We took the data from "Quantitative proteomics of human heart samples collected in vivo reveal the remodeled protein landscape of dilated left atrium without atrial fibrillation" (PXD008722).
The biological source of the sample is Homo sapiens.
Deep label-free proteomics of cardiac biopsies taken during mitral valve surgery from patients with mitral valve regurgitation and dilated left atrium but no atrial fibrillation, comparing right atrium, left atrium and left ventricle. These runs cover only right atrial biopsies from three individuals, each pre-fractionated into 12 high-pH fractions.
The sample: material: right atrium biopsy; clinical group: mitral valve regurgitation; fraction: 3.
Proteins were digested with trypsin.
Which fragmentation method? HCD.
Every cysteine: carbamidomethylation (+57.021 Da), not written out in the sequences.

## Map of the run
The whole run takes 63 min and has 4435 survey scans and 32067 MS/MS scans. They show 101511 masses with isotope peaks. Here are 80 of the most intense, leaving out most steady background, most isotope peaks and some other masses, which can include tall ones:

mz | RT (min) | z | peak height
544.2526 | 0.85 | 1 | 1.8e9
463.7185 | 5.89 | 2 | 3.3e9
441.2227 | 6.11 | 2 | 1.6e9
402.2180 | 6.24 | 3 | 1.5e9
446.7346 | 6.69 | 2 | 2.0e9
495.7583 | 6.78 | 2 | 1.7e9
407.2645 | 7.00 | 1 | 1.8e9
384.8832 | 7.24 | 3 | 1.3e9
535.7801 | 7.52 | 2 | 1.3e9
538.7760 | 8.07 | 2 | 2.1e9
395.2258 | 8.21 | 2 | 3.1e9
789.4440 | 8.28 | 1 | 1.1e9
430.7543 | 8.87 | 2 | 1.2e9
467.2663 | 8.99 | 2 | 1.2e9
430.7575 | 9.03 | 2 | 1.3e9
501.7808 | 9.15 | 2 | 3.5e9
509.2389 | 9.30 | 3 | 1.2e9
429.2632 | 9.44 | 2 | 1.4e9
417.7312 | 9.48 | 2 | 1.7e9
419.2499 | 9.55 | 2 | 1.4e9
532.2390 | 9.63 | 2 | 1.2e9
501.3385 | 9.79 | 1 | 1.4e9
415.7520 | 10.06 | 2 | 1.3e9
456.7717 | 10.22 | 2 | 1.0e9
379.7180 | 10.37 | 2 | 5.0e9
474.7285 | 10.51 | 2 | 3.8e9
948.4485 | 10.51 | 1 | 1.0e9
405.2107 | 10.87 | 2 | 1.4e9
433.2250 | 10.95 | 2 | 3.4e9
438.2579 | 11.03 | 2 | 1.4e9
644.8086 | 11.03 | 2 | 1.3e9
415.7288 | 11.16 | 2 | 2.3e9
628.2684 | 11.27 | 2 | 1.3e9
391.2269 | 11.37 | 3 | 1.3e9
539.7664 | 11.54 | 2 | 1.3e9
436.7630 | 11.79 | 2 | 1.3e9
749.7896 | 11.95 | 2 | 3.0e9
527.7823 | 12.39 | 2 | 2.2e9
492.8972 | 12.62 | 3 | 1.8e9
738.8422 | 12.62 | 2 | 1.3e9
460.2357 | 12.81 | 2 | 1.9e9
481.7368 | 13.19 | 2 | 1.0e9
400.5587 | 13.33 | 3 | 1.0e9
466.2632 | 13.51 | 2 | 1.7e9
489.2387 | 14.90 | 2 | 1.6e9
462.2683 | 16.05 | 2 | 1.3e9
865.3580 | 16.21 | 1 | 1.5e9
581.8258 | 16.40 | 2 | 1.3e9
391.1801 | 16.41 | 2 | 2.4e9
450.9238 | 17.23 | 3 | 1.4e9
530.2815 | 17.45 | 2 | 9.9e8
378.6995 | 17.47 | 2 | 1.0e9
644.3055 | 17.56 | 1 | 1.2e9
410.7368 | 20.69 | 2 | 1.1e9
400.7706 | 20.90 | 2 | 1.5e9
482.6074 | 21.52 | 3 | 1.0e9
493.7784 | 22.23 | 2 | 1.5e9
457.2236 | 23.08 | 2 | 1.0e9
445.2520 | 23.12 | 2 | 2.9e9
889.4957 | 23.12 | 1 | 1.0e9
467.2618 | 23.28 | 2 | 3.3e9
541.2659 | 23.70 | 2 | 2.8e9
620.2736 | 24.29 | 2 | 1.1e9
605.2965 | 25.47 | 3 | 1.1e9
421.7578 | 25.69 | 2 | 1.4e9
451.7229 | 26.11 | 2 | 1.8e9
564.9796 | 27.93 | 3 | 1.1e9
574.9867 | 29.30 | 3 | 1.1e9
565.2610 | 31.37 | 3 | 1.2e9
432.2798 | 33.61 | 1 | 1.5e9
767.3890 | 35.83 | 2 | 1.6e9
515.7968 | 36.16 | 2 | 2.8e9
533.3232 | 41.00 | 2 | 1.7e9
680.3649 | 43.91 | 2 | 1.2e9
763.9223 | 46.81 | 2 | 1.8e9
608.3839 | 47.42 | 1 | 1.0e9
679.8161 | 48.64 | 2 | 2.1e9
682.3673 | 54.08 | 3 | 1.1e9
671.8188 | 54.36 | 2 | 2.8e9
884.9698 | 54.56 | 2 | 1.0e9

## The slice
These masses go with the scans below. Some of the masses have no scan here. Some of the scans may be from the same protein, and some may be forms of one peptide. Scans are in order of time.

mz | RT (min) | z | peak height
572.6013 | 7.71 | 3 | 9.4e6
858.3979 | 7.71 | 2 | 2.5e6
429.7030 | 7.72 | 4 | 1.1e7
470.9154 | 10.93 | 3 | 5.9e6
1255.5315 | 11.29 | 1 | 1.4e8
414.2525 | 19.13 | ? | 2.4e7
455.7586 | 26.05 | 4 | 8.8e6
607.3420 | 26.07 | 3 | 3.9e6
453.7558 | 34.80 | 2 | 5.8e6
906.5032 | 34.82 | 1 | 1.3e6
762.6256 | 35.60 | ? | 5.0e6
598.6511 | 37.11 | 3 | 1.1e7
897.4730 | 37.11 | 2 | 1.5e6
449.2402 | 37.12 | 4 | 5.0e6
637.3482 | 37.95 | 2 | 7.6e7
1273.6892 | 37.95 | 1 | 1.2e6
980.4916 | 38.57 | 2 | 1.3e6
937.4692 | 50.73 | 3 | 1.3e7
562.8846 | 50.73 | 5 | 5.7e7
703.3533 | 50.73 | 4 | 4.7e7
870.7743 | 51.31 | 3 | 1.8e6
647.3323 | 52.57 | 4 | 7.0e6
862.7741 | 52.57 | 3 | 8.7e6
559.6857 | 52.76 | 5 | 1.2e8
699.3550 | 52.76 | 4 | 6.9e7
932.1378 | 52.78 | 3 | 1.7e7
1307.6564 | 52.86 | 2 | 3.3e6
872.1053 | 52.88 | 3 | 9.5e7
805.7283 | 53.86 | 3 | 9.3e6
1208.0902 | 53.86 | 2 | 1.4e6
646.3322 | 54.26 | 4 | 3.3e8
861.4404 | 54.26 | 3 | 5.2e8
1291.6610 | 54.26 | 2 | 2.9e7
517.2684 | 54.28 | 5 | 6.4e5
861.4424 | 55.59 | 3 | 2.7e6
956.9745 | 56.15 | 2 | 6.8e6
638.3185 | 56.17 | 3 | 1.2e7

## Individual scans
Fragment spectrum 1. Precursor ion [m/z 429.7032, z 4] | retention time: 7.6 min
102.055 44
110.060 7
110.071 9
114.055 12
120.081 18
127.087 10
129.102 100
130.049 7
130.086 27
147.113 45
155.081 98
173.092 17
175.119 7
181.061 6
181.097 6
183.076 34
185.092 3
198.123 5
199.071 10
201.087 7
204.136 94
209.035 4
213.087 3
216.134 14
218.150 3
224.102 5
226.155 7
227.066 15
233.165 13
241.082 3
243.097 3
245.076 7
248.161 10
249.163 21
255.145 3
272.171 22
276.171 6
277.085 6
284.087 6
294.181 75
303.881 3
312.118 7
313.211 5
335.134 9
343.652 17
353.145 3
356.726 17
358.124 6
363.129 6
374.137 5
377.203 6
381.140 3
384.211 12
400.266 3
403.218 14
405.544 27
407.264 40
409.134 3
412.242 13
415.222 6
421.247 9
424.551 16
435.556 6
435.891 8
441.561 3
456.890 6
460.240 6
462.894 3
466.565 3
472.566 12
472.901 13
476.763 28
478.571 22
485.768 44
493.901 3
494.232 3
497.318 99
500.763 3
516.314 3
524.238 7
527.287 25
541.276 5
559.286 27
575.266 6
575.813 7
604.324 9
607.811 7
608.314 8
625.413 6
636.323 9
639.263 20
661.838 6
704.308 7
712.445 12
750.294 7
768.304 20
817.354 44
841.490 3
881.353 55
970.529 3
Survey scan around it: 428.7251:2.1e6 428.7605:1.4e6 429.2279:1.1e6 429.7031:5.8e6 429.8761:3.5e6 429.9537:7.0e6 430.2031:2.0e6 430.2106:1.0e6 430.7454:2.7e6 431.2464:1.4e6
Marked peaks: y1+ 175.119 | y2+ 272.171 | y3+ 400.266 | y4+ 497.318 | y4++ 249.163 | y5+ 625.413 | y5++ 313.211 | y6+ 712.445 | y6++ 356.726 | y7+ 841.490 | y7++ 421.247 | y8+ 970.529 | y8++ 485.768 | y9++ 559.286 | y10++ 607.811 | y10+++ 405.544 | y11++ 636.323 | y11+++ 424.551 | y12+++ 462.894 | b2+ 201.087 | y2-NH3+ 255.145 | y7-H2O++ 412.242 | y8-H2O++ 476.763 | y9-CH4SO++ 527.287 | y10-CH4SO++ 575.813 | y11-CH4SO++ 604.324 | b2-H2O+ 183.076 | b3-H2O+ 312.118 | a1+ 102.055 | a2+ 173.092 | int(PM[+15.9949]E) 374.137 | y10++ isotope 608.314
Peptide matches:
- EAEDGPM[+15.9949]EESKPKPR (99%)

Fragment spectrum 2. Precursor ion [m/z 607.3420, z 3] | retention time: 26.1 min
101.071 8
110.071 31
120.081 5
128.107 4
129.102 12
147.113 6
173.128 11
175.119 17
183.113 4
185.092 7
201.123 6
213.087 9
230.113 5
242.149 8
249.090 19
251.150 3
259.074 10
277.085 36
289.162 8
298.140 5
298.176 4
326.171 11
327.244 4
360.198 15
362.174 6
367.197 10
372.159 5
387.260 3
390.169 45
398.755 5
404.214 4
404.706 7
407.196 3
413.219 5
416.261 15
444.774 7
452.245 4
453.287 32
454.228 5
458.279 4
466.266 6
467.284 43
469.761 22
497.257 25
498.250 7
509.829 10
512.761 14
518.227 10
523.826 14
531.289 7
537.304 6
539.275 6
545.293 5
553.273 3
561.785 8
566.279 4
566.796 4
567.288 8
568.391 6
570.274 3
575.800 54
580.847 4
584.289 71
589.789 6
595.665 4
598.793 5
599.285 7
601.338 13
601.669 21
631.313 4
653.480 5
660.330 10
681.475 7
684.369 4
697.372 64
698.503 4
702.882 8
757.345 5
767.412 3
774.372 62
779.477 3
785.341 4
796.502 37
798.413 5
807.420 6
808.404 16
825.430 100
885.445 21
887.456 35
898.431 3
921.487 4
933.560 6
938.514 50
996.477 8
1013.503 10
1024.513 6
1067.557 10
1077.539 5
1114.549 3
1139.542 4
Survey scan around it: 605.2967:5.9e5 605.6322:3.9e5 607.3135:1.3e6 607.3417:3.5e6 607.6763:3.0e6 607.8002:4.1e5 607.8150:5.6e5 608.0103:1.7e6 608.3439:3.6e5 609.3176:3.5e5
Marked peaks: y1+ 175.119 | y3+ 416.261 | y4+ 531.289 | y5+ 660.330 | y6+ 774.372 | y7+ 887.456 | y8+ 1024.513 | y8++ 512.761 | y9+ 1139.542 | y9++ 570.274 | b5+ 568.391 | b6+ 681.475 | b7+ 796.502 | b7++ 398.755 | b8+ 933.560 | b8++ 467.284 | b9++ 523.826 | b10++ 580.847 | b12++ 702.882 | y6-NH3+ 757.345 | b7-NH3+ 779.477 | b8-H2O++ 458.279 | a6+ 653.480 | p-H2O+++ 601.338 | p-NH3+++ 601.669 | Q immonium 101.071 | H immonium 110.071
Peptide matches:
- RKVLAIDHLNEDQLR (99%)
Likely also present: VTQSNFAVGYK (2+), giving y1+ 147.113 | b2+ 201.123 | y3+ 367.197 | y4+ 466.266 | y5+ 537.304 | y6+ 684.369 | y7+ 798.413 | y8+ 885.445 | y9+ 1013.503 | y10+ 1114.549

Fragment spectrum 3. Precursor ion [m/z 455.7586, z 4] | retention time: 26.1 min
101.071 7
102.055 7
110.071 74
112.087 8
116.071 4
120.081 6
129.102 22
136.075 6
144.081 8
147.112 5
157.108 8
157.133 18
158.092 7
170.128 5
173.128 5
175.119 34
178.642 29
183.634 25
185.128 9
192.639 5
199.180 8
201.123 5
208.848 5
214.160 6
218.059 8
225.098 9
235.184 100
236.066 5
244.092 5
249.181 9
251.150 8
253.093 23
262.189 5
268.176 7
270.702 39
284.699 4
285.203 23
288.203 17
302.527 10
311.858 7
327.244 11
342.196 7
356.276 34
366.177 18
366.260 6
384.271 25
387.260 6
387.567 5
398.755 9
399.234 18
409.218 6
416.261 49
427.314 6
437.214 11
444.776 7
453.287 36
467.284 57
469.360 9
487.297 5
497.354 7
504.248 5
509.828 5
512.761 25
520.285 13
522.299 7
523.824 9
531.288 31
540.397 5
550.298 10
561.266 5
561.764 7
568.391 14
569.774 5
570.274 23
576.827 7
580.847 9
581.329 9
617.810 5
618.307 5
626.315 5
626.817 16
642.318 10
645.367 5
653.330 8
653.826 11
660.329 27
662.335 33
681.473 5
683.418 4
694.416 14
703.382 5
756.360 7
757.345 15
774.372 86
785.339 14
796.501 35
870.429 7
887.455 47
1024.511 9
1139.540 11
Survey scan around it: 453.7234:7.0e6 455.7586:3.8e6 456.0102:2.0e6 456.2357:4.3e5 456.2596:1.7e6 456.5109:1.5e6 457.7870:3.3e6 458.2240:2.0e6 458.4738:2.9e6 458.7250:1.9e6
The same neutral mass as scan 2, in a different charge state and at about the same time. The peaks in common include that scan's y4+, y5+, y6+, y7+, y8+, y8++, y9+ and y9++.
Marked peaks: y1+ 175.119 | y2+ 288.203 | y3+ 416.261 | y4+ 531.288 | y5+ 660.329 | y6+ 774.372 | y7+ 887.455 | y8+ 1024.511 | y8++ 512.761 | y9+ 1139.540 | y9++ 570.274 | y10++ 626.817 | y11++ 662.335 | b2+ 285.203 | b3+ 384.271 | b3++ 192.639 | b4+ 497.354 | b4++ 249.181 | b5+ 568.391 | b5++ 284.699 | b6+ 681.473 | b7+ 796.501 | b7++ 398.755 | b8++ 467.284 | b8+++ 311.858 | b9++ 523.824 | b10++ 580.847 | b10+++ 387.567 | b11++ 645.367 | y1-H2O+ 157.108 | y1-NH3+ 158.092 | y3-NH3+ 399.234 | y5-H2O+ 642.318 | y6-H2O+ 756.360 | y6-NH3+ 757.345 | y7-NH3+ 870.429 | y8-NH3++ 504.248 | y9-H2O++ 561.266 | y9-NH3++ 561.764 | y10-H2O++ 617.810 | y10-NH3++ 618.307 | y11-H2O++ 653.330 | y11-NH3++ 653.826 | b2-NH3+ 268.176 | b3-H2O+ 366.260 | b3-H2O++ 183.634 | a3+ 356.276 | a4+ 469.360 | a5+ 540.397 | int(LA-CO) 157.133 | int(LA) 185.128 | int(DH-CO) 225.098 | int(NE) 244.092 | int(HL) 251.150 | int(DH) 253.093 | int(IDH) 366.177 | int(AIDH) 437.214 | Q immonium 101.071 | E immonium 102.055 | H immonium 110.071 | R-NH3 immonium 112.087
Peptide matches:
- RKVLAIDHLNEDQLR (99%)

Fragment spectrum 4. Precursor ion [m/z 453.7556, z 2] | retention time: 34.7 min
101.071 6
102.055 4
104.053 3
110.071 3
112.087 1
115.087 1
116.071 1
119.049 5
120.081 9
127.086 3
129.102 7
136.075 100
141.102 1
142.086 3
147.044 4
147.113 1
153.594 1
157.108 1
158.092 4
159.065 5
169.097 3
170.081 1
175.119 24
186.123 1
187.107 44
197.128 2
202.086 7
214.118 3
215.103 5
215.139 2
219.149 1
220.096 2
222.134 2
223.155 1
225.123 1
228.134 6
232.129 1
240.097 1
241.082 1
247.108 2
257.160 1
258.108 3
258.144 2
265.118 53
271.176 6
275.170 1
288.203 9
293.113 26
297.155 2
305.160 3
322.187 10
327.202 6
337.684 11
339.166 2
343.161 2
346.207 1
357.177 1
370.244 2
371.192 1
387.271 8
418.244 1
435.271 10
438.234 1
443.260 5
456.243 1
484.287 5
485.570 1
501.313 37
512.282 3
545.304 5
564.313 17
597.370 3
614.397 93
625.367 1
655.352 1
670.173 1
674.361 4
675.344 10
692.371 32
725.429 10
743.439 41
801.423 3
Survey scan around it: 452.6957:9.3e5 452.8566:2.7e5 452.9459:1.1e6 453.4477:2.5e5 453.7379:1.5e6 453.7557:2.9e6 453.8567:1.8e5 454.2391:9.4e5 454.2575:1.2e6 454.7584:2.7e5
Marked peaks: y1+ 175.119 | y2+ 288.203 | y3+ 387.271 | y4+ 501.313 | y5+ 614.397 | y6+ 743.439 | b2+ 293.113 | y1-H2O+ 157.108 | y1-NH3+ 158.092 | y2-NH3+ 271.176 | y3-NH3+ 370.244 | y4-NH3+ 484.287 | y5-NH3+ 597.370 | y6-H2O+ 725.429 | a2+ 265.118 | int(NV-CO) 186.123 | int(NV) 214.118 | int(IN) 228.134 | int(INV) 327.202 | int(EIN-H2O) 339.166 | int(EIN) 357.177 | int(EINV) 456.243 | E immonium 102.055 | R-NH3 immonium 112.087 | Y immonium 136.075
Peptide matches:
- YEINVLR (99%)

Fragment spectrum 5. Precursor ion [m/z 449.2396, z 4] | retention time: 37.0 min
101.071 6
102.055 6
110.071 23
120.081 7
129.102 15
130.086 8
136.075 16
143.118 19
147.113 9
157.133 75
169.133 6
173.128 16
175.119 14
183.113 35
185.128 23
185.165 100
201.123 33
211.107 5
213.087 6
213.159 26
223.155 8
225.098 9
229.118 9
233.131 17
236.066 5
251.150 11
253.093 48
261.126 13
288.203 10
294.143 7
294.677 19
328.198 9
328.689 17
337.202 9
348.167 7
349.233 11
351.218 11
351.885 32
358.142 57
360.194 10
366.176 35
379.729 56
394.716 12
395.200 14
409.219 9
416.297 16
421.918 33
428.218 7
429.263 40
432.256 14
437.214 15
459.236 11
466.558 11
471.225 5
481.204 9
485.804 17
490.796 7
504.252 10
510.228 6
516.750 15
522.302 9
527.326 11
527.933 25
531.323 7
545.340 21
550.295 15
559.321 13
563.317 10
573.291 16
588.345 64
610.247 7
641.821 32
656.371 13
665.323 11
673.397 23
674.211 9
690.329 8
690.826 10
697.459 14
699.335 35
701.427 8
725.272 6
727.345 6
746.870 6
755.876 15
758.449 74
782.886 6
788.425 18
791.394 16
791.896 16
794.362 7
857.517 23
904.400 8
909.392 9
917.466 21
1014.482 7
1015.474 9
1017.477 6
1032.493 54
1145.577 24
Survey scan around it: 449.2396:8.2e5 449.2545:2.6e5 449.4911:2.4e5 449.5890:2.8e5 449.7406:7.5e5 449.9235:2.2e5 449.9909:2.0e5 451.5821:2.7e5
Marked peaks: y1+ 147.113 | y3+ 432.256 | y4+ 545.340 | y5+ 673.397 | y5++ 337.202 | y6+ 788.425 | y6++ 394.716 | y7+ 917.466 | y7++ 459.236 | y8+ 1032.493 | y8++ 516.750 | y9+ 1145.577 | y9++ 573.291 | y10++ 641.821 | y10+++ 428.218 | y11++ 699.335 | y11+++ 466.558 | y12++ 755.876 | y12+++ 504.252 | y13++ 791.394 | y13+++ 527.933 | b2+ 213.159 | y1-H2O+ 129.102 | y1-NH3+ 130.086 | y4-H2O+ 527.326 | y5-NH3+ 656.371 | y5-H2O++ 328.198 | y5-NH3++ 328.689 | y8-H2O+ 1014.482 | y8-NH3+ 1015.474 | y11-H2O++ 690.329 | y11-NH3++ 690.826 | y12-H2O++ 746.870 | y13-NH3++ 782.886 | a2+ 185.165 | int(IDH) 366.176 | int(AIDH) 437.214 | int(DHLN[+0.9840]) 481.204 | Q immonium 101.071 | E immonium 102.055 | H immonium 110.071 | y13++ isotope 791.896
Peptide matches:
- VLAIDHLN[+0.9840]EDQLREK (99%)

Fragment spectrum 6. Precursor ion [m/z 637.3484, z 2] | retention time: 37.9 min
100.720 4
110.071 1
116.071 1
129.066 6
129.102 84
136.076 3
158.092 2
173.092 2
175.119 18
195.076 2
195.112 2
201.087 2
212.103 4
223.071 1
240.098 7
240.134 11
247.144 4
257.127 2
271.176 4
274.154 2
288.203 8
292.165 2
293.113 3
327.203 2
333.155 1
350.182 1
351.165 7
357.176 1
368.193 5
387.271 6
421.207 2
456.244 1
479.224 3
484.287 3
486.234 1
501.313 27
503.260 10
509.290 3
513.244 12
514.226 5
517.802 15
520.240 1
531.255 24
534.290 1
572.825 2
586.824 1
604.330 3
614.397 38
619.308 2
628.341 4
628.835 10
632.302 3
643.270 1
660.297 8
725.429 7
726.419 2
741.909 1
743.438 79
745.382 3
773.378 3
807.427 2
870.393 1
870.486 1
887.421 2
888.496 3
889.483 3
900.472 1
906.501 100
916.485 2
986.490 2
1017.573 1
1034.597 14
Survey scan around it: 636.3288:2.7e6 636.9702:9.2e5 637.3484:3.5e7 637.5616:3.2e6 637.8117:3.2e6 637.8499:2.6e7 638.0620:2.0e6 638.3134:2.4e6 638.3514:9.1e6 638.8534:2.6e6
Relative to scan 4, this peptide measures about 367.19 Da heavier. Shared peaks include that scan's y1+, y2+, y3+, y4+, y5+ and y6+. Moved by the same mass: that scan's b2+ to 660.297 (b5+ here).
Marked peaks: y1+ 175.119 | y2+ 288.203 | y3+ 387.271 | y4+ 501.313 | y5+ 614.397 | y6+ 743.438 | y7+ 906.501 | y8+ 1034.597 | y8++ 517.802 | b2+ 240.098 | b3+ 368.193 | b4+ 531.255 | b5+ 660.297 | b6+ 773.378 | b7+ 887.421 | b8+ 986.490 | y1-NH3+ 158.092 | y2-NH3+ 271.176 | y4-NH3+ 484.287 | y6-H2O+ 725.429 | y6-NH3+ 726.419 | y7-H2O+ 888.496 | y7-NH3+ 889.483 | y8-NH3+ 1017.573 | y8-NH3++ 509.290 | y9-H2O++ 572.825 | b2-NH3+ 223.071 | b3-H2O+ 350.182 | b3-NH3+ 351.165 | b4-H2O+ 513.244 | b4-NH3+ 514.226 | b5-NH3+ 643.270 | b7-NH3+ 870.393 | a2+ 212.103 | a4+ 503.260 | a5+ 632.302 | a6+ 745.382 | p-H2O++ 628.341 | p-NH3++ 628.835 | int(KY) 292.165 | int(YE) 293.113 | int(INV) 327.203 | int(EIN) 357.176 | int(KYE) 421.207 | int(EINV) 456.244 | int(YEIN) 520.240 | int(KYEI) 534.290 | Y immonium 136.076
Peptide matches:
- [-17.0265]-QQKYEINVLR (99%)

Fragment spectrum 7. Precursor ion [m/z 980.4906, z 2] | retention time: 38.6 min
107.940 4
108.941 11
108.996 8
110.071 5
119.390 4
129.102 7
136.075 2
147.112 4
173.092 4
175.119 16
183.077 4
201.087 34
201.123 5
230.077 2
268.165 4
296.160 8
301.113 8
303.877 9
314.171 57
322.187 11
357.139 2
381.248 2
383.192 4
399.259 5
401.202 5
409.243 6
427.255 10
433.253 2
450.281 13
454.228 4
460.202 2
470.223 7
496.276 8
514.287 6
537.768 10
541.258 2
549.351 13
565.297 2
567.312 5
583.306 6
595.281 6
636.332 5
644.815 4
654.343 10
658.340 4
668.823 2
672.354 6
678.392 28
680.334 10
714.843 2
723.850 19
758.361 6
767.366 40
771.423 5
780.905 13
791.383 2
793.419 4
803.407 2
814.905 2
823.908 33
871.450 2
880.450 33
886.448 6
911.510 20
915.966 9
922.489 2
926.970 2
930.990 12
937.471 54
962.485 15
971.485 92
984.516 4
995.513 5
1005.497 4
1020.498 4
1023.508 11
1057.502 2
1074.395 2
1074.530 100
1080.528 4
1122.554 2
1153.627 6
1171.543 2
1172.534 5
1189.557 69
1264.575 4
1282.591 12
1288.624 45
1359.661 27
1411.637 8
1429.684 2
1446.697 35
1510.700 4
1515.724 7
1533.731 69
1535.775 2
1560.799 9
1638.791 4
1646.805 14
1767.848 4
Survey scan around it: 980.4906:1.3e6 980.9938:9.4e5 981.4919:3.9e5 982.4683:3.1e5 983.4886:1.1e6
Marked peaks: y1+ 175.119 | y2+ 322.187 | y3+ 450.281 | y4+ 549.351 | y5+ 678.392 | y6+ 793.419 | y7+ 880.450 | y8+ 937.471 | y9+ 1074.530 | y9++ 537.768 | y10+ 1189.557 | y10++ 595.281 | y11+ 1288.624 | y11++ 644.815 | y12+ 1359.661 | y12++ 680.334 | y13+ 1446.697 | y13++ 723.850 | y14+ 1533.731 | y14++ 767.366 | y15+ 1646.805 | y15++ 823.908 | y17++ 915.966 | b2+ 201.087 | b3+ 314.171 | b4+ 427.255 | b5+ 514.287 | b7+ 672.354 | b8+ 771.423 | b9+ 886.448 | b10+ 1023.508 | b11+ 1080.528 | b13+ 1282.591 | b14+ 1411.637 | b15+ 1510.700 | b16+ 1638.791 | y3-NH3+ 433.253 | y9-NH3+ 1057.502 | y10-H2O+ 1171.543 | y10-NH3+ 1172.534 | y13-H2O++ 714.843 | y14-H2O+ 1515.724 | y14-H2O++ 758.361 | y15-H2O++ 814.905 | y16-H2O++ 871.450 | b2-H2O+ 183.077 | b3-H2O+ 296.160 | b4-H2O+ 409.243 | b5-H2O+ 496.276 | b6-H2O+ 583.306 | b7-H2O+ 654.343 | b10-H2O+ 1005.497 | b13-H2O+ 1264.575 | b17-H2O+ 1767.848 | a2+ 173.092 | a4+ 399.259 | a10+ 995.513 | p-H2O++ 971.485 | int(LS) 201.123 | H immonium 110.071
Peptide matches:
- EALLSSAVDHGSDEVKFR (99%)

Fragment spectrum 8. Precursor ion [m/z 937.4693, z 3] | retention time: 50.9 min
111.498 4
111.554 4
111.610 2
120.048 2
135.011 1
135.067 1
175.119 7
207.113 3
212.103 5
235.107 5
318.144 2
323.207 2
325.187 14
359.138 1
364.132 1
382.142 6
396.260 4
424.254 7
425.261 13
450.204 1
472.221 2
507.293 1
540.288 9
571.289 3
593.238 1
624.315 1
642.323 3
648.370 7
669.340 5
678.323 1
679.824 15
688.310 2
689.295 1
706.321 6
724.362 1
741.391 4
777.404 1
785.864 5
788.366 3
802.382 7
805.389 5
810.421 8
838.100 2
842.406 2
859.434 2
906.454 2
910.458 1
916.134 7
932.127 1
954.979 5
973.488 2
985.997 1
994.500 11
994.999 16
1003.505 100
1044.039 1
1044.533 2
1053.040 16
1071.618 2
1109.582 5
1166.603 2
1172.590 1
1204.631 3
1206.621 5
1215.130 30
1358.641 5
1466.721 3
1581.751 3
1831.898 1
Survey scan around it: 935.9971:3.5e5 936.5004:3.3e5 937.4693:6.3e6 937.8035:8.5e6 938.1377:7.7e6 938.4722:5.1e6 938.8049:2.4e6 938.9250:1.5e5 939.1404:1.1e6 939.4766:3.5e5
Marked peaks: y1+ 175.119 | y3+ 425.261 | y4+ 540.288 | y6+ 802.382 | y11+ 1358.641 | y11++ 679.824 | y13++ 785.864 | y14++ 842.406 | y15++ 906.454 | y16++ 954.979 | y17++ 1003.505 | y18++ 1053.040 | y19++ 1109.582 | y20++ 1166.603 | y21++ 1215.130 | y21+++ 810.421 | y22+++ 859.434 | b2+ 235.107 | b3+ 382.142 | b5+ 593.238 | b6+ 706.321 | b7+ 805.389 | y7-H2O++ 450.204 | y17-H2O++ 994.500 | y17-NH3++ 994.999 | y18-H2O++ 1044.039 | y18-NH3++ 1044.533 | y21-NH3++ 1206.621 | b3-CH4SO+ 318.144 | b3-H2O+ 364.132 | b6-CH4SO+ 642.323 | b6-H2O+ 688.310 | b6-NH3+ 689.295 | b7-CH4SO+ 741.391 | b7-NH3+ 788.366 | a2+ 207.113 | a6+ 678.323 | p-CH4SO+++ 916.134 | int(PN) 212.103 | int(PPK) 323.207 | int(PNL) 325.187 | int(M[+15.9949]PN) 359.138 | int(PNLV) 424.254 | int(M[+15.9949]PNL) 472.221 | int(PPKIPD) 648.370
Peptide matches:
- SFM[+15.9949]PNLVPPKIPDGERVDFDDIHR (99%)

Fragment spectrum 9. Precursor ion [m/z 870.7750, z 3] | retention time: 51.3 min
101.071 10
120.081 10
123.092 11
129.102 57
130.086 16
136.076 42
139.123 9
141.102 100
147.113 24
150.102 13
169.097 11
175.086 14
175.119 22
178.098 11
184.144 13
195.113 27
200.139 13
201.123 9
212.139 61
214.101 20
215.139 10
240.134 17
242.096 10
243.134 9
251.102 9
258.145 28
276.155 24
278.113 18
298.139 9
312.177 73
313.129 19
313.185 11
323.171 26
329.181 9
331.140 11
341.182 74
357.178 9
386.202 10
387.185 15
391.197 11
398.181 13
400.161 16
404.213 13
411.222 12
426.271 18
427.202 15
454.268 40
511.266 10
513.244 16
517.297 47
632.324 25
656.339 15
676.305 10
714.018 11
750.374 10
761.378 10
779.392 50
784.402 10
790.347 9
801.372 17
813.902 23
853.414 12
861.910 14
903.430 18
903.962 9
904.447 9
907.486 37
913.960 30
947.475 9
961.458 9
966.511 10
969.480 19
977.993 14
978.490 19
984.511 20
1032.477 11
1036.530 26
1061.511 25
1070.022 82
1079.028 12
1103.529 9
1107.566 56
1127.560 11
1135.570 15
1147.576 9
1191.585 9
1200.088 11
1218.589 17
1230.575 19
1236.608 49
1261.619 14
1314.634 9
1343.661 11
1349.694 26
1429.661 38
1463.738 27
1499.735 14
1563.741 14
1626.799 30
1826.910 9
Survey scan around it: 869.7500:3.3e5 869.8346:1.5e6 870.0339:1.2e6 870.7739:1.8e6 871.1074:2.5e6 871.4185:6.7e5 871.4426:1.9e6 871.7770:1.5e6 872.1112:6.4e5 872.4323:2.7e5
Marked peaks: no ion series assigned
Peptide matches: unassigned

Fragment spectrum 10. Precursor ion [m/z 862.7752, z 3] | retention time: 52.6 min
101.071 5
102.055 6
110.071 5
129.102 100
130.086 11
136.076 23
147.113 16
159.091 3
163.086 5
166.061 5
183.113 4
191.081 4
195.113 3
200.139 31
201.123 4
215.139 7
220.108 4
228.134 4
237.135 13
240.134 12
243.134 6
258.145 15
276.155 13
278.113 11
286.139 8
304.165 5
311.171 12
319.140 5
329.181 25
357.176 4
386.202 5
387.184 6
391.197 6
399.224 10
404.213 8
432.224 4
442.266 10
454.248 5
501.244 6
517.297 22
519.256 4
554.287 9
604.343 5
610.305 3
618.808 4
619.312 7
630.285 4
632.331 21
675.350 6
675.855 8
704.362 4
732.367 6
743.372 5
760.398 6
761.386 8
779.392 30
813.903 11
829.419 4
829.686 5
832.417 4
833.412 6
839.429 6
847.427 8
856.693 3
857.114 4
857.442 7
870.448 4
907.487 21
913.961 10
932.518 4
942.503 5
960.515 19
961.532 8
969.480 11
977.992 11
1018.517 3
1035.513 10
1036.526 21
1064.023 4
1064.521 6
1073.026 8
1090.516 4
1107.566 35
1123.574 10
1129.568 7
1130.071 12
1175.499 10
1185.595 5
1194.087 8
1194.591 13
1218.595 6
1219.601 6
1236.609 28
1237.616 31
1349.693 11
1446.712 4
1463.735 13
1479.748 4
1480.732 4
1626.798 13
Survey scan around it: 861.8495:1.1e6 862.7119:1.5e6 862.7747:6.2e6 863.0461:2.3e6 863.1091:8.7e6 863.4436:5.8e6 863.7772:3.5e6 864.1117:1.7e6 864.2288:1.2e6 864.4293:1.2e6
Marked peaks: y1+ 147.113 | y2+ 276.155 | y3+ 404.213 | y4+ 517.297 | y6+ 779.392 | y7+ 907.487 | y7++ 454.248 | y8+ 1036.526 | y9+ 1107.566 | y9++ 554.287 | y10+ 1236.609 | y10++ 618.808 | y11+ 1349.693 | y11++ 675.350 | y12+ 1463.735 | y12++ 732.367 | y13+ 1626.798 | y13++ 813.903 | y14++ 870.448 | y15++ 913.961 | y17++ 1073.026 | y18++ 1129.568 | y19++ 1194.087 | b2+ 200.139 | b3+ 329.181 | b4+ 442.266 | b6+ 760.398 | b7+ 847.427 | b8+ 960.515 | b9+ 1123.574 | b10+ 1237.616 | b10++ 619.312 | b11++ 675.855 | b12+ 1479.748 | b16++ 977.992 | b17++ 1035.513 | y1-H2O+ 129.102 | y1-NH3+ 130.086 | y2-H2O+ 258.145 | y3-H2O+ 386.202 | y3-NH3+ 387.184 | y6-H2O+ 761.386 | y8-H2O+ 1018.517 | y10-H2O+ 1218.595 | y12-NH3+ 1446.712 | y17-H2O++ 1064.023 | y17-NH3++ 1064.521 | b2-NH3+ 183.113 | b3-H2O+ 311.171 | b6-NH3+ 743.372 | b7-H2O+ 829.419 | b8-H2O+ 942.503 | b10-H2O+ 1219.601 | b10-H2O++ 610.305 | b16-NH3++ 969.480 | a8+ 932.518 | int(SI) 201.123 | int(EL-CO) 215.139 | int(NL) 228.134 | int(EL) 243.134 | int(YN) 278.113 | int(LW[+3.9949]) 304.165 | int(W[+3.9949]Q) 319.140 | int(NLE) 357.176 | int(IYN) 391.197 | int(LW[+3.9949]Q) 432.224 | int(LW[+3.9949]QS) 519.256 | Q immonium 101.071 | E immonium 102.055 | Y immonium 136.076 | W immonium 159.091 | y18++ isotope 1130.071 | y19++ isotope 1194.591
Peptide matches:
- AKELW[+3.9949]QSIYNLEAEKFDLQEK (90%)

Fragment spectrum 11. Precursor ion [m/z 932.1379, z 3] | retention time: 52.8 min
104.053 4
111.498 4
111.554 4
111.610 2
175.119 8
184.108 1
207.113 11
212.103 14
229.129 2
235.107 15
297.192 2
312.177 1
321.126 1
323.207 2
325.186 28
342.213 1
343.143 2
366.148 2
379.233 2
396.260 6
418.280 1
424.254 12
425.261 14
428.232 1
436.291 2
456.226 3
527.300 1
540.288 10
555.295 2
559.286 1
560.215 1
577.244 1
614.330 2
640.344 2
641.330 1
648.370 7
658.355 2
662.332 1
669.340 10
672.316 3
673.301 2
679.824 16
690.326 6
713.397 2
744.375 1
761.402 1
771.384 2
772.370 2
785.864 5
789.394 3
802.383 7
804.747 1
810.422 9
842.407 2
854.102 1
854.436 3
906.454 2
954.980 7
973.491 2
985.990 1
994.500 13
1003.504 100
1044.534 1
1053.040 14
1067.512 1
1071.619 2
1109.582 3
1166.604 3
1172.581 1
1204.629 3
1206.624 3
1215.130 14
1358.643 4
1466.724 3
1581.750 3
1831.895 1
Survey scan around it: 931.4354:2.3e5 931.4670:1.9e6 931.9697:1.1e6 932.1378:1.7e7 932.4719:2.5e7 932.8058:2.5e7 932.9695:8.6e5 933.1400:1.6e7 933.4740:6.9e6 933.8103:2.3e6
Against scan 8, this peptide measures about 15.99 Da lighter. The peaks in common include scan 8's y15++, y16++, y17++, y18++, y19++, y20++, y21++ and y21+++. Shifted by that mass, divided by the ion's charge: that scan's b3+ to 366.148, b5+ to 577.244, b6+ to 690.326, b7+ to 789.394, y22+++ to 854.102.
Marked peaks: y1+ 175.119 | y2+ 312.177 | y3+ 425.261 | y4+ 540.288 | y6+ 802.383 | y9+ 1172.581 | y11+ 1358.643 | y11++ 679.824 | y13++ 785.864 | y14++ 842.407 | y15++ 906.454 | y16++ 954.980 | y17++ 1003.504 | y18++ 1053.040 | y19++ 1109.582 | y20++ 1166.604 | y21++ 1215.130 | y21+++ 810.422 | y22+++ 854.102 | b2+ 235.107 | b3+ 366.148 | b5+ 577.244 | b6+ 690.326 | b7+ 789.394 | y17-H2O++ 994.500 | y18-NH3++ 1044.534 | y21-NH3++ 1206.624 | b5-NH3+ 560.215 | b6-H2O+ 672.316 | b6-NH3+ 673.301 | b7-H2O+ 771.384 | b7-NH3+ 772.370 | a2+ 207.113 | a6+ 662.332 | a7+ 761.402 | int(PN-CO) 184.108 | int(PN) 212.103 | int(PPK) 323.207 | int(PNL) 325.186 | int(MPN) 343.143 | int(PNLV) 424.254 | int(PPKI) 436.291 | int(MPNL) 456.226 | int(PPKIPD) 648.370 | M immonium 104.053 | y22+++ isotope 854.436
Peptide matches:
- SFMPNLVPPKIPDGERVDFDDIHR (99%)

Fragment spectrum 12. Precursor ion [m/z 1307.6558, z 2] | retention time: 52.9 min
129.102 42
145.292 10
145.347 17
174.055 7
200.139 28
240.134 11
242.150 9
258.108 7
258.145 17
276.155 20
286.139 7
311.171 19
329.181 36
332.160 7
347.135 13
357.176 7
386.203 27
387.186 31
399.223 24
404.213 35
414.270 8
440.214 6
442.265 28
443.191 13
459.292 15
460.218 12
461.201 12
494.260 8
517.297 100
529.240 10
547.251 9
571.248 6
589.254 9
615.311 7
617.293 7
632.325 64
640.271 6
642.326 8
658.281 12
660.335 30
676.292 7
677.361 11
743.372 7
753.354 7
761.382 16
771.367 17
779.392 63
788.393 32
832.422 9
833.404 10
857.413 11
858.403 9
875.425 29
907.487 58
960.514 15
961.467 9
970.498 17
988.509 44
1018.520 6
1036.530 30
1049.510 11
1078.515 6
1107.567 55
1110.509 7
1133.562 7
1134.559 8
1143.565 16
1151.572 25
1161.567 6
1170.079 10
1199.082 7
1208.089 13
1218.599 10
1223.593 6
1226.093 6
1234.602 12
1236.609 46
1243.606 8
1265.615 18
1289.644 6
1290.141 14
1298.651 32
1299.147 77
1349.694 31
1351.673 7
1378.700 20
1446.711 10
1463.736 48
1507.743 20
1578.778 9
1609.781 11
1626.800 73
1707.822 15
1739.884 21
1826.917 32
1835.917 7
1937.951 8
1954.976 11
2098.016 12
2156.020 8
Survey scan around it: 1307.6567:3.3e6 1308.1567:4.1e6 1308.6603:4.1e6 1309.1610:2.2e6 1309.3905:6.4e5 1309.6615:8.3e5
Relative to scan 10, the neutral mass is about 27.99 Da heavier. Shared peaks include scan 10's y6+, y7+, y8+, y9+, y10+, y11+, y12+ and y13+. Shifted by that mass: that scan's b6+ to 788.393, b7+ to 875.425, b8+ to 988.509, b9+ to 1151.572, b10+ to 1265.615.
Marked peaks: y2+ 276.155 | y3+ 404.213 | y4+ 517.297 | y5+ 632.325 | y6+ 779.392 | y7+ 907.487 | y8+ 1036.530 | y9+ 1107.567 | y10+ 1236.609 | y11+ 1349.694 | y12+ 1463.736 | y13+ 1626.800 | y14+ 1739.884 | y15+ 1826.917 | y16+ 1954.976 | y18++ 1143.565 | y19++ 1208.089 | b2+ 200.139 | b3+ 329.181 | b4+ 442.265 | b5+ 660.335 | b6+ 788.393 | b7+ 875.425 | b8+ 988.509 | b9+ 1151.572 | b10+ 1265.615 | b11+ 1378.700 | b12+ 1507.743 | b13+ 1578.778 | b14+ 1707.822 | b15+ 1835.917 | b17+ 2098.016 | b17++ 1049.510 | b19++ 1170.079 | b20++ 1234.602 | y1-H2O+ 129.102 | y2-H2O+ 258.145 | y3-H2O+ 386.203 | y3-NH3+ 387.186 | y6-H2O+ 761.382 | y8-H2O+ 1018.520 | y10-H2O+ 1218.599 | y12-NH3+ 1446.711 | y13-NH3+ 1609.781 | y16-NH3+ 1937.951 | y17-NH3+ 2156.020 | y17-NH3++ 1078.515 | y19-H2O++ 1199.082 | b3-H2O+ 311.171 | b5-H2O+ 642.326 | b6-NH3+ 771.367 | b7-H2O+ 857.413 | b7-NH3+ 858.403 | b8-H2O+ 970.498 | b9-H2O+ 1133.562 | b19-NH3++ 1161.567 | b20-NH3++ 1226.093 | a4+ 414.270 | a8+ 960.514 | p-H2O++ 1298.651 | p-NH3++ 1299.147 | int(LQ) 242.150 | int(QE) 258.108 | int(LW[+31.9898]) 332.160 | int(W[+31.9898]Q) 347.135 | int(NLE) 357.176 | int(ELW[+31.9898]-H2O) 443.191 | int(LW[+31.9898]Q) 460.218 | int(ELW[+31.9898]) 461.201 | int(LW[+31.9898]QS) 547.251 | b9-H2O+ isotope 1134.559
Peptide matches:
- AKELW[+31.9898]QSIYNLEAEKFDLQEK (90%)

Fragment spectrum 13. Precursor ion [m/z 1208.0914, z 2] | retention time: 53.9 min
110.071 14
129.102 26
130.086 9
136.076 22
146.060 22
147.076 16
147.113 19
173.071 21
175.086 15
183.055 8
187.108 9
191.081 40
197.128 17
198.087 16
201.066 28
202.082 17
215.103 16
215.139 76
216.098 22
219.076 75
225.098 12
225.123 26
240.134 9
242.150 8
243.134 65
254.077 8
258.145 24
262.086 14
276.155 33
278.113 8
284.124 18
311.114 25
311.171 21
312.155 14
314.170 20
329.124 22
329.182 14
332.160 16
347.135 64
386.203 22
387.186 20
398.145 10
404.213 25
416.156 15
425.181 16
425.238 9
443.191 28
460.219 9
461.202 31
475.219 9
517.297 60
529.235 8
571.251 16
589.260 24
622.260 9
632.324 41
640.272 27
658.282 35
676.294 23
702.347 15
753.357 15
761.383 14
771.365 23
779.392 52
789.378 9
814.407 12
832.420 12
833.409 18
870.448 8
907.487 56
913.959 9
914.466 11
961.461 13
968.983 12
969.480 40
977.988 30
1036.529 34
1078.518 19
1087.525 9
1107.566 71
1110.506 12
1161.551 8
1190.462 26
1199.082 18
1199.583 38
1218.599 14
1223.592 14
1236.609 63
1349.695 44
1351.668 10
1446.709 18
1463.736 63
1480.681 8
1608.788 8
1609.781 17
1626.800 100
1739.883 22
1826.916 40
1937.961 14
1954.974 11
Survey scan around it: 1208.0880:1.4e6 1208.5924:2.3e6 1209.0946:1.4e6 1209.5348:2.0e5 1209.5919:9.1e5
Relative to scan 12, this peptide measures about 199.13 Da lighter. The peaks in common include scan 12's y9+, y10+, y11+, y12+, y13+, y14+, y15+ and y16+. Shifted by that mass: that scan's b4+ to 243.134 (b2+ here), b5+ to 461.202 (b3+ here), b6+ to 589.260 (b4+ here), b7+ to 676.294 (b5+ here), b8+ to 789.378 (b6+ here).
Marked peaks: y1+ 147.113 | y2+ 276.155 | y3+ 404.213 | y4+ 517.297 | y5+ 632.324 | y6+ 779.392 | y7+ 907.487 | y8+ 1036.529 | y9+ 1107.566 | y10+ 1236.609 | y11+ 1349.695 | y12+ 1463.736 | y13+ 1626.800 | y14+ 1739.883 | y14++ 870.448 | y15+ 1826.916 | y15++ 913.959 | y16+ 1954.974 | y16++ 977.988 | b2+ 243.134 | b3+ 461.202 | b4+ 589.260 | b5+ 676.294 | b6+ 789.378 | y1-H2O+ 129.102 | y1-NH3+ 130.086 | y2-H2O+ 258.145 | y3-H2O+ 386.203 | y3-NH3+ 387.186 | y6-H2O+ 761.383 | y10-H2O+ 1218.599 | y12-NH3+ 1446.709 | y13-H2O+ 1608.788 | y13-NH3+ 1609.781 | y16-NH3+ 1937.961 | y16-H2O++ 968.983 | y16-NH3++ 969.480 | y17-NH3++ 1078.518 | b2-H2O+ 225.123 | b3-H2O+ 443.191 | b4-H2O+ 571.251 | b5-H2O+ 658.282 | b6-H2O+ 771.365 | b9-H2O+ 1161.551 | a2+ 215.139 | p-H2O++ 1199.082 | p-NH3++ 1199.583 | int(QS-H2O) 198.087 | int(QS) 216.098 | int(LQ) 242.150 | int(YN) 278.113 | int(QSI-H2O) 311.171 | int(LEA) 314.170 | int(QSI) 329.182 | int(LW[+31.9898]) 332.160 | int(W[+31.9898]Q) 347.135 | int(LW[+31.9898]Q) 460.219 | Y immonium 136.076 | y15++ isotope 914.466
Peptide matches:
- ELW[+31.9898]QSIYNLEAEKFDLQEK (90%)

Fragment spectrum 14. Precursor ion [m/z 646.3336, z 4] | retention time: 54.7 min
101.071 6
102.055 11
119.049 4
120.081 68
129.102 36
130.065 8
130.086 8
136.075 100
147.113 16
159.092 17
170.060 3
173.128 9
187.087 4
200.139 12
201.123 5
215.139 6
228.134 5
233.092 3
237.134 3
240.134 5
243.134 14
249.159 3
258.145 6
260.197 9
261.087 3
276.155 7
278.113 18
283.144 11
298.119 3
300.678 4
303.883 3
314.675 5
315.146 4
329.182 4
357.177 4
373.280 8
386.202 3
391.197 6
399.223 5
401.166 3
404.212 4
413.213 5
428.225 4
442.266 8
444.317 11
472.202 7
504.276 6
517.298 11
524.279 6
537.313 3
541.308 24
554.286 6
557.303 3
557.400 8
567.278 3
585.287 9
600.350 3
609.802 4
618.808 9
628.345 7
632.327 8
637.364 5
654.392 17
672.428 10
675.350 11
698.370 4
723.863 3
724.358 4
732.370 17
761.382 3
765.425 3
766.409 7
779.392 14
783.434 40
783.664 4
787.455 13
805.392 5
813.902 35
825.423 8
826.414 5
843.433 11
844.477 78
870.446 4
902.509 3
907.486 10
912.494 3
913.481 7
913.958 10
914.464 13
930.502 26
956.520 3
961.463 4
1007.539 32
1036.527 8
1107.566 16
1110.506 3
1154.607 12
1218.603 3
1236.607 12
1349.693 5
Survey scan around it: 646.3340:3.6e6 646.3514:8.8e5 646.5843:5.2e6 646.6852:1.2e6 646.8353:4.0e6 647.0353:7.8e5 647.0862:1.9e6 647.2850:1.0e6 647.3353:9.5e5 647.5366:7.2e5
Against scan 10, this peptide measures about 4.00 Da lighter. The peaks in common include scan 10's y10+, y10++, y11+, y11++, y12++, y13++, y14++ and y15++. Moved by the same mass: scan 10's b7+ to 843.433, b8+ to 956.520.
Marked peaks: y1+ 147.113 | y2+ 276.155 | y3+ 404.212 | y4+ 517.298 | y5+ 632.327 | y6+ 779.392 | y7+ 907.486 | y8+ 1036.527 | y9+ 1107.566 | y9++ 554.286 | y10+ 1236.607 | y10++ 618.808 | y11+ 1349.693 | y11++ 675.350 | y12++ 732.370 | y13++ 813.902 | y14++ 870.446 | y15++ 913.958 | b2+ 200.139 | b3+ 329.182 | b4+ 442.266 | b5+ 628.345 | b5++ 314.675 | b7+ 843.433 | b8+ 956.520 | b20++ 1218.603 | y1-H2O+ 129.102 | y1-NH3+ 130.086 | y2-H2O+ 258.145 | y3-H2O+ 386.202 | y6-H2O+ 761.382 | y10-H2O++ 609.802 | y12-NH3++ 723.863 | y13-NH3++ 805.392 | b7-H2O+ 825.423 | b7-NH3+ 826.414 | b7-H2O++ 413.213 | a5+ 600.350 | int(SI-CO) 173.128 | int(SI) 201.123 | int(EL-CO) 215.139 | int(NL) 228.134 | int(EL) 243.134 | int(YN) 278.113 | int(WQ) 315.146 | int(NLE) 357.177 | int(IYN) 391.197 | int(LWQ) 428.225 | Q immonium 101.071 | E immonium 102.055 | F immonium 120.081 | Y immonium 136.075 | W immonium 159.092 | y12-NH3++ isotope 724.358 | y15++ isotope 914.464
Peptide matches:
- AKELWQSIYNLEAEKFDLQEK (99%)

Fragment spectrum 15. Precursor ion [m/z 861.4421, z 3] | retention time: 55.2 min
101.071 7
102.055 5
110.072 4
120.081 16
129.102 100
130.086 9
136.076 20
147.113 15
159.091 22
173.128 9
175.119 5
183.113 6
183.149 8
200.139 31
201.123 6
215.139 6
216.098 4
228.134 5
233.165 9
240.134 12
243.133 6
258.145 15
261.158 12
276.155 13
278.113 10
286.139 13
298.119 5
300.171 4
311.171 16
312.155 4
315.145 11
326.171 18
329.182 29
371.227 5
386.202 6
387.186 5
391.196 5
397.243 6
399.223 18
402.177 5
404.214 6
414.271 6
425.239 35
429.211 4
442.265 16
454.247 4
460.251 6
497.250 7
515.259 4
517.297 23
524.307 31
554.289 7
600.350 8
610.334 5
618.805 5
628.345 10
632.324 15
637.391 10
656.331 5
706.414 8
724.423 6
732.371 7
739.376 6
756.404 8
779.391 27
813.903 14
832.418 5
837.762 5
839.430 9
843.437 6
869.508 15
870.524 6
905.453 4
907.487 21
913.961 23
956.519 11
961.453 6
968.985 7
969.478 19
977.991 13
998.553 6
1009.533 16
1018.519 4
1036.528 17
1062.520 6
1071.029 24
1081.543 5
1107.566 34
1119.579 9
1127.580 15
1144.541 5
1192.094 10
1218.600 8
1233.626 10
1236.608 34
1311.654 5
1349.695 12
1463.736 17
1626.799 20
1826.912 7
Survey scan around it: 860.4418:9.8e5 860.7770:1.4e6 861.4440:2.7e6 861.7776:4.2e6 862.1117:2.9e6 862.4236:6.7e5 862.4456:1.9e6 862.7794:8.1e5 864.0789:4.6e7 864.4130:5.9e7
Same neutral mass as scan 14, in a different charge state. The peaks in common include that scan's y9+, y9++, y10+, y10++, y11+, y12++, y13++ and y15++.
Marked peaks: y1+ 147.113 | y2+ 276.155 | y3+ 404.214 | y4+ 517.297 | y5+ 632.324 | y6+ 779.391 | y7+ 907.487 | y7++ 454.247 | y8+ 1036.528 | y9+ 1107.566 | y9++ 554.289 | y10+ 1236.608 | y10++ 618.805 | y11+ 1349.695 | y12+ 1463.736 | y12++ 732.371 | y13+ 1626.799 | y13++ 813.903 | y15+ 1826.912 | y15++ 913.961 | y16++ 977.991 | y17++ 1071.029 | y18++ 1127.580 | y19++ 1192.094 | y20+++ 837.762 | b2+ 200.139 | b3+ 329.182 | b4+ 442.265 | b5+ 628.345 | b6+ 756.404 | b7+ 843.437 | b8+ 956.519 | b9+ 1119.579 | b10+ 1233.626 | b20++ 1218.600 | y1-H2O+ 129.102 | y1-NH3+ 130.086 | y2-H2O+ 258.145 | y3-H2O+ 386.202 | y3-NH3+ 387.186 | y8-H2O+ 1018.519 | y15-NH3++ 905.453 | y16-H2O++ 968.985 | y16-NH3++ 969.478 | y17-NH3++ 1062.520 | b2-NH3+ 183.113 | b3-H2O+ 311.171 | b3-NH3+ 312.155 | b4-NH3+ 425.239 | b5-H2O+ 610.334 | b6-NH3+ 739.376 | b18-NH3++ 1081.543 | a4+ 414.271 | a5+ 600.350 | int(SI-CO) 173.128 | int(SI) 201.123 | int(EL-CO) 215.139 | int(QS) 216.098 | int(NL) 228.134 | int(EL) 243.133 | int(YN) 278.113 | int(LW) 300.171 | int(WQ) 315.145 | int(KEL) 371.227 | int(IYN) 391.196 | int(WQS) 402.177 | int(ELW) 429.211 | int(LWQS) 515.259 | Q immonium 101.071 | E immonium 102.055 | F immonium 120.081 | Y immonium 136.076 | W immonium 159.091
Peptide matches:
- AKELWQSIYNLEAEKFDLQEK (99%)

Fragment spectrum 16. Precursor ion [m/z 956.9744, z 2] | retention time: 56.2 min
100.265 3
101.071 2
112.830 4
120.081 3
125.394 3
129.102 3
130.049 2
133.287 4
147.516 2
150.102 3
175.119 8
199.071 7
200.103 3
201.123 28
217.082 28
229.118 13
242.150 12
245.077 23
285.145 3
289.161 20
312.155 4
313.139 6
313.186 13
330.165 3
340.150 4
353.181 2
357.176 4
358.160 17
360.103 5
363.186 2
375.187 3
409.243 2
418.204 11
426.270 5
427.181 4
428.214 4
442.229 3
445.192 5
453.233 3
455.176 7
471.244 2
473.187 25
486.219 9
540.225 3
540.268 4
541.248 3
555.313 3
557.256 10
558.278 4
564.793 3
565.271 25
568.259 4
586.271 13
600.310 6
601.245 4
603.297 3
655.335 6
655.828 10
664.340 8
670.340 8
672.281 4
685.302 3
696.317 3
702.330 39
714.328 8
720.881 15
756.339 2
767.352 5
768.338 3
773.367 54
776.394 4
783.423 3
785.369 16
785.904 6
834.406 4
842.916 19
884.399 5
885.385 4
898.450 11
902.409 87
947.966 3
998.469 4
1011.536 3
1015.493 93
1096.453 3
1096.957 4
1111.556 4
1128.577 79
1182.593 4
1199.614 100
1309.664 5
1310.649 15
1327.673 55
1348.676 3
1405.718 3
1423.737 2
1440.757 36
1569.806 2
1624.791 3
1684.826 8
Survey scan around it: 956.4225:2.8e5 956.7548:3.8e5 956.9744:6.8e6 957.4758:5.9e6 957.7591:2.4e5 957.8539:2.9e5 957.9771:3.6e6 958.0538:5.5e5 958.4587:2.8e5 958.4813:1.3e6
Marked peaks: y1+ 175.119 | y2+ 289.161 | y3+ 418.204 | y4+ 565.271 | y5+ 702.330 | y6+ 773.367 | y7+ 902.409 | y8+ 1015.493 | y9+ 1128.577 | y9++ 564.793 | y10+ 1199.614 | y10++ 600.310 | y11+ 1327.673 | y11++ 664.340 | y12+ 1440.757 | y12++ 720.881 | y13+ 1569.806 | y14+ 1684.826 | y14++ 842.916 | b2+ 229.118 | b4+ 473.187 | b5+ 586.271 | b6+ 714.328 | b7+ 785.369 | b8+ 898.450 | b9+ 1011.536 | b12+ 1348.676 | b14+ 1624.791 | y5-NH3+ 685.302 | y6-NH3+ 756.339 | y7-H2O+ 884.399 | y7-NH3+ 885.385 | y8-NH3+ 998.469 | y9-NH3+ 1111.556 | y10-NH3+ 1182.593 | y11-H2O+ 1309.664 | y11-NH3+ 1310.649 | y11-H2O++ 655.335 | y11-NH3++ 655.828 | y12-NH3+ 1423.737 | y13-H2O++ 776.394 | y14-NH3++ 834.406 | b4-H2O+ 455.176 | b5-H2O+ 568.259 | b6-H2O+ 696.317 | b7-H2O+ 767.352 | b7-NH3+ 768.338 | a2+ 201.123 | a4+ 445.192 | a5+ 558.278 | p-H2O++ 947.966 | int(QA) 200.103 | int(N[+0.9840]E-CO) 217.082 | int(LQ) 242.150 | int(N[+0.9840]E) 245.077 | int(LQA) 313.186 | int(LN[+0.9840]E-H2O) 340.150 | int(LN[+0.9840]E) 358.160 | int(LQAL) 426.270 | int(ELQA) 442.229 | int(LN[+0.9840]EL) 471.244 | int(N[+0.9840]ELQ) 486.219 | Q immonium 101.071 | F immonium 120.081
Peptide matches:
- DLN[+0.9840]ELQALIEAHFENR (95%)

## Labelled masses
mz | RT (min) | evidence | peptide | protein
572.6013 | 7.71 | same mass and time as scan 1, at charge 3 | EAEDGPM[+15.9949]EESKPKPR | TNNT2
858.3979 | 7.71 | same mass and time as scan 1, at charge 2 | EAEDGPM[+15.9949]EESKPKPR | TNNT2
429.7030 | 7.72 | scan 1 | EAEDGPM[+15.9949]EESKPKPR | TNNT2
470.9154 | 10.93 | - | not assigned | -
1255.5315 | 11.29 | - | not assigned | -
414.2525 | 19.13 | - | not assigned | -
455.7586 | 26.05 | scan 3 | RKVLAIDHLNEDQLR | TNNT2
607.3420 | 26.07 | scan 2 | RKVLAIDHLNEDQLR | TNNT2
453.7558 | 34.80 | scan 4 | YEINVLR | TNNT2 (or a close relative)
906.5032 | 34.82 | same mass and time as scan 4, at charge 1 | YEINVLR | TNNT2 (or a close relative)
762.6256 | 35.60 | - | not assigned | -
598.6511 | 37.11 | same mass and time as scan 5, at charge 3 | VLAIDHLN[+0.9840]EDQLREK | TNNT2
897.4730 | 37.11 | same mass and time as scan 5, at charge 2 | VLAIDHLN[+0.9840]EDQLREK | TNNT2
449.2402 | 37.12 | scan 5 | VLAIDHLN[+0.9840]EDQLREK | TNNT2
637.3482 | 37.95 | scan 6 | [-17.0265]-QQKYEINVLR | TNNT2
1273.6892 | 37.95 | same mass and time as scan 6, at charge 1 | [-17.0265]-QQKYEINVLR | TNNT2
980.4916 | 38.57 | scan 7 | EALLSSAVDHGSDEVKFR | CCT2
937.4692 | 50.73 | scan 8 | SFM[+15.9949]PNLVPPKIPDGERVDFDDIHR | TNNT2
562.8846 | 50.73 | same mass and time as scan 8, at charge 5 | SFM[+15.9949]PNLVPPKIPDGERVDFDDIHR | TNNT2
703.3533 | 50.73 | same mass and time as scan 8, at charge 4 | SFM[+15.9949]PNLVPPKIPDGERVDFDDIHR | TNNT2
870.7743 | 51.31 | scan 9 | not assigned | -
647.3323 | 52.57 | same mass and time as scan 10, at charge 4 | AKELW[+3.9949]QSIYNLEAEKFDLQEK | TNNT2
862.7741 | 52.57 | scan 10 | AKELW[+3.9949]QSIYNLEAEKFDLQEK | TNNT2
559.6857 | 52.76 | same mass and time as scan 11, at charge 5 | SFMPNLVPPKIPDGERVDFDDIHR | TNNT2
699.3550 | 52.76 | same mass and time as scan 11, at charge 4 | SFMPNLVPPKIPDGERVDFDDIHR | TNNT2
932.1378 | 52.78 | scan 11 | SFMPNLVPPKIPDGERVDFDDIHR | TNNT2
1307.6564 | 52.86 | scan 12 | AKELW[+31.9898]QSIYNLEAEKFDLQEK | TNNT2
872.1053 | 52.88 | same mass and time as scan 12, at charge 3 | AKELW[+31.9898]QSIYNLEAEKFDLQEK | TNNT2
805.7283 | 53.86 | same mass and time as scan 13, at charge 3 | ELW[+31.9898]QSIYNLEAEKFDLQEK | TNNT2
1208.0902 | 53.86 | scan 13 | ELW[+31.9898]QSIYNLEAEKFDLQEK | TNNT2
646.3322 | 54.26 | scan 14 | AKELWQSIYNLEAEKFDLQEK | TNNT2
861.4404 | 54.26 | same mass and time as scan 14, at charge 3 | AKELWQSIYNLEAEKFDLQEK | TNNT2
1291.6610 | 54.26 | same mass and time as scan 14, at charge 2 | AKELWQSIYNLEAEKFDLQEK | TNNT2
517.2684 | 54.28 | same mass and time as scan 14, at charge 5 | AKELWQSIYNLEAEKFDLQEK | TNNT2
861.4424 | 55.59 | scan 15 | AKELWQSIYNLEAEKFDLQEK | TNNT2
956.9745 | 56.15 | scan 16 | DLN[+0.9840]ELQALIEAHFENR | TNNT2
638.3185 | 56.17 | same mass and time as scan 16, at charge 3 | DLN[+0.9840]ELQALIEAHFENR | TNNT2

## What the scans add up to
- Scans 1, 2, 3, 4, 5, 6, 8, 10, 11, 12, 13, 14, 15 and 16: 9 peptides of Troponin T, cardiac muscle (TNNT2, P45379). These scans cover residues 64-102, 108-123, 226-263 and 266-275 of its 298 residues. 1 of the peptides could also come from a close relative.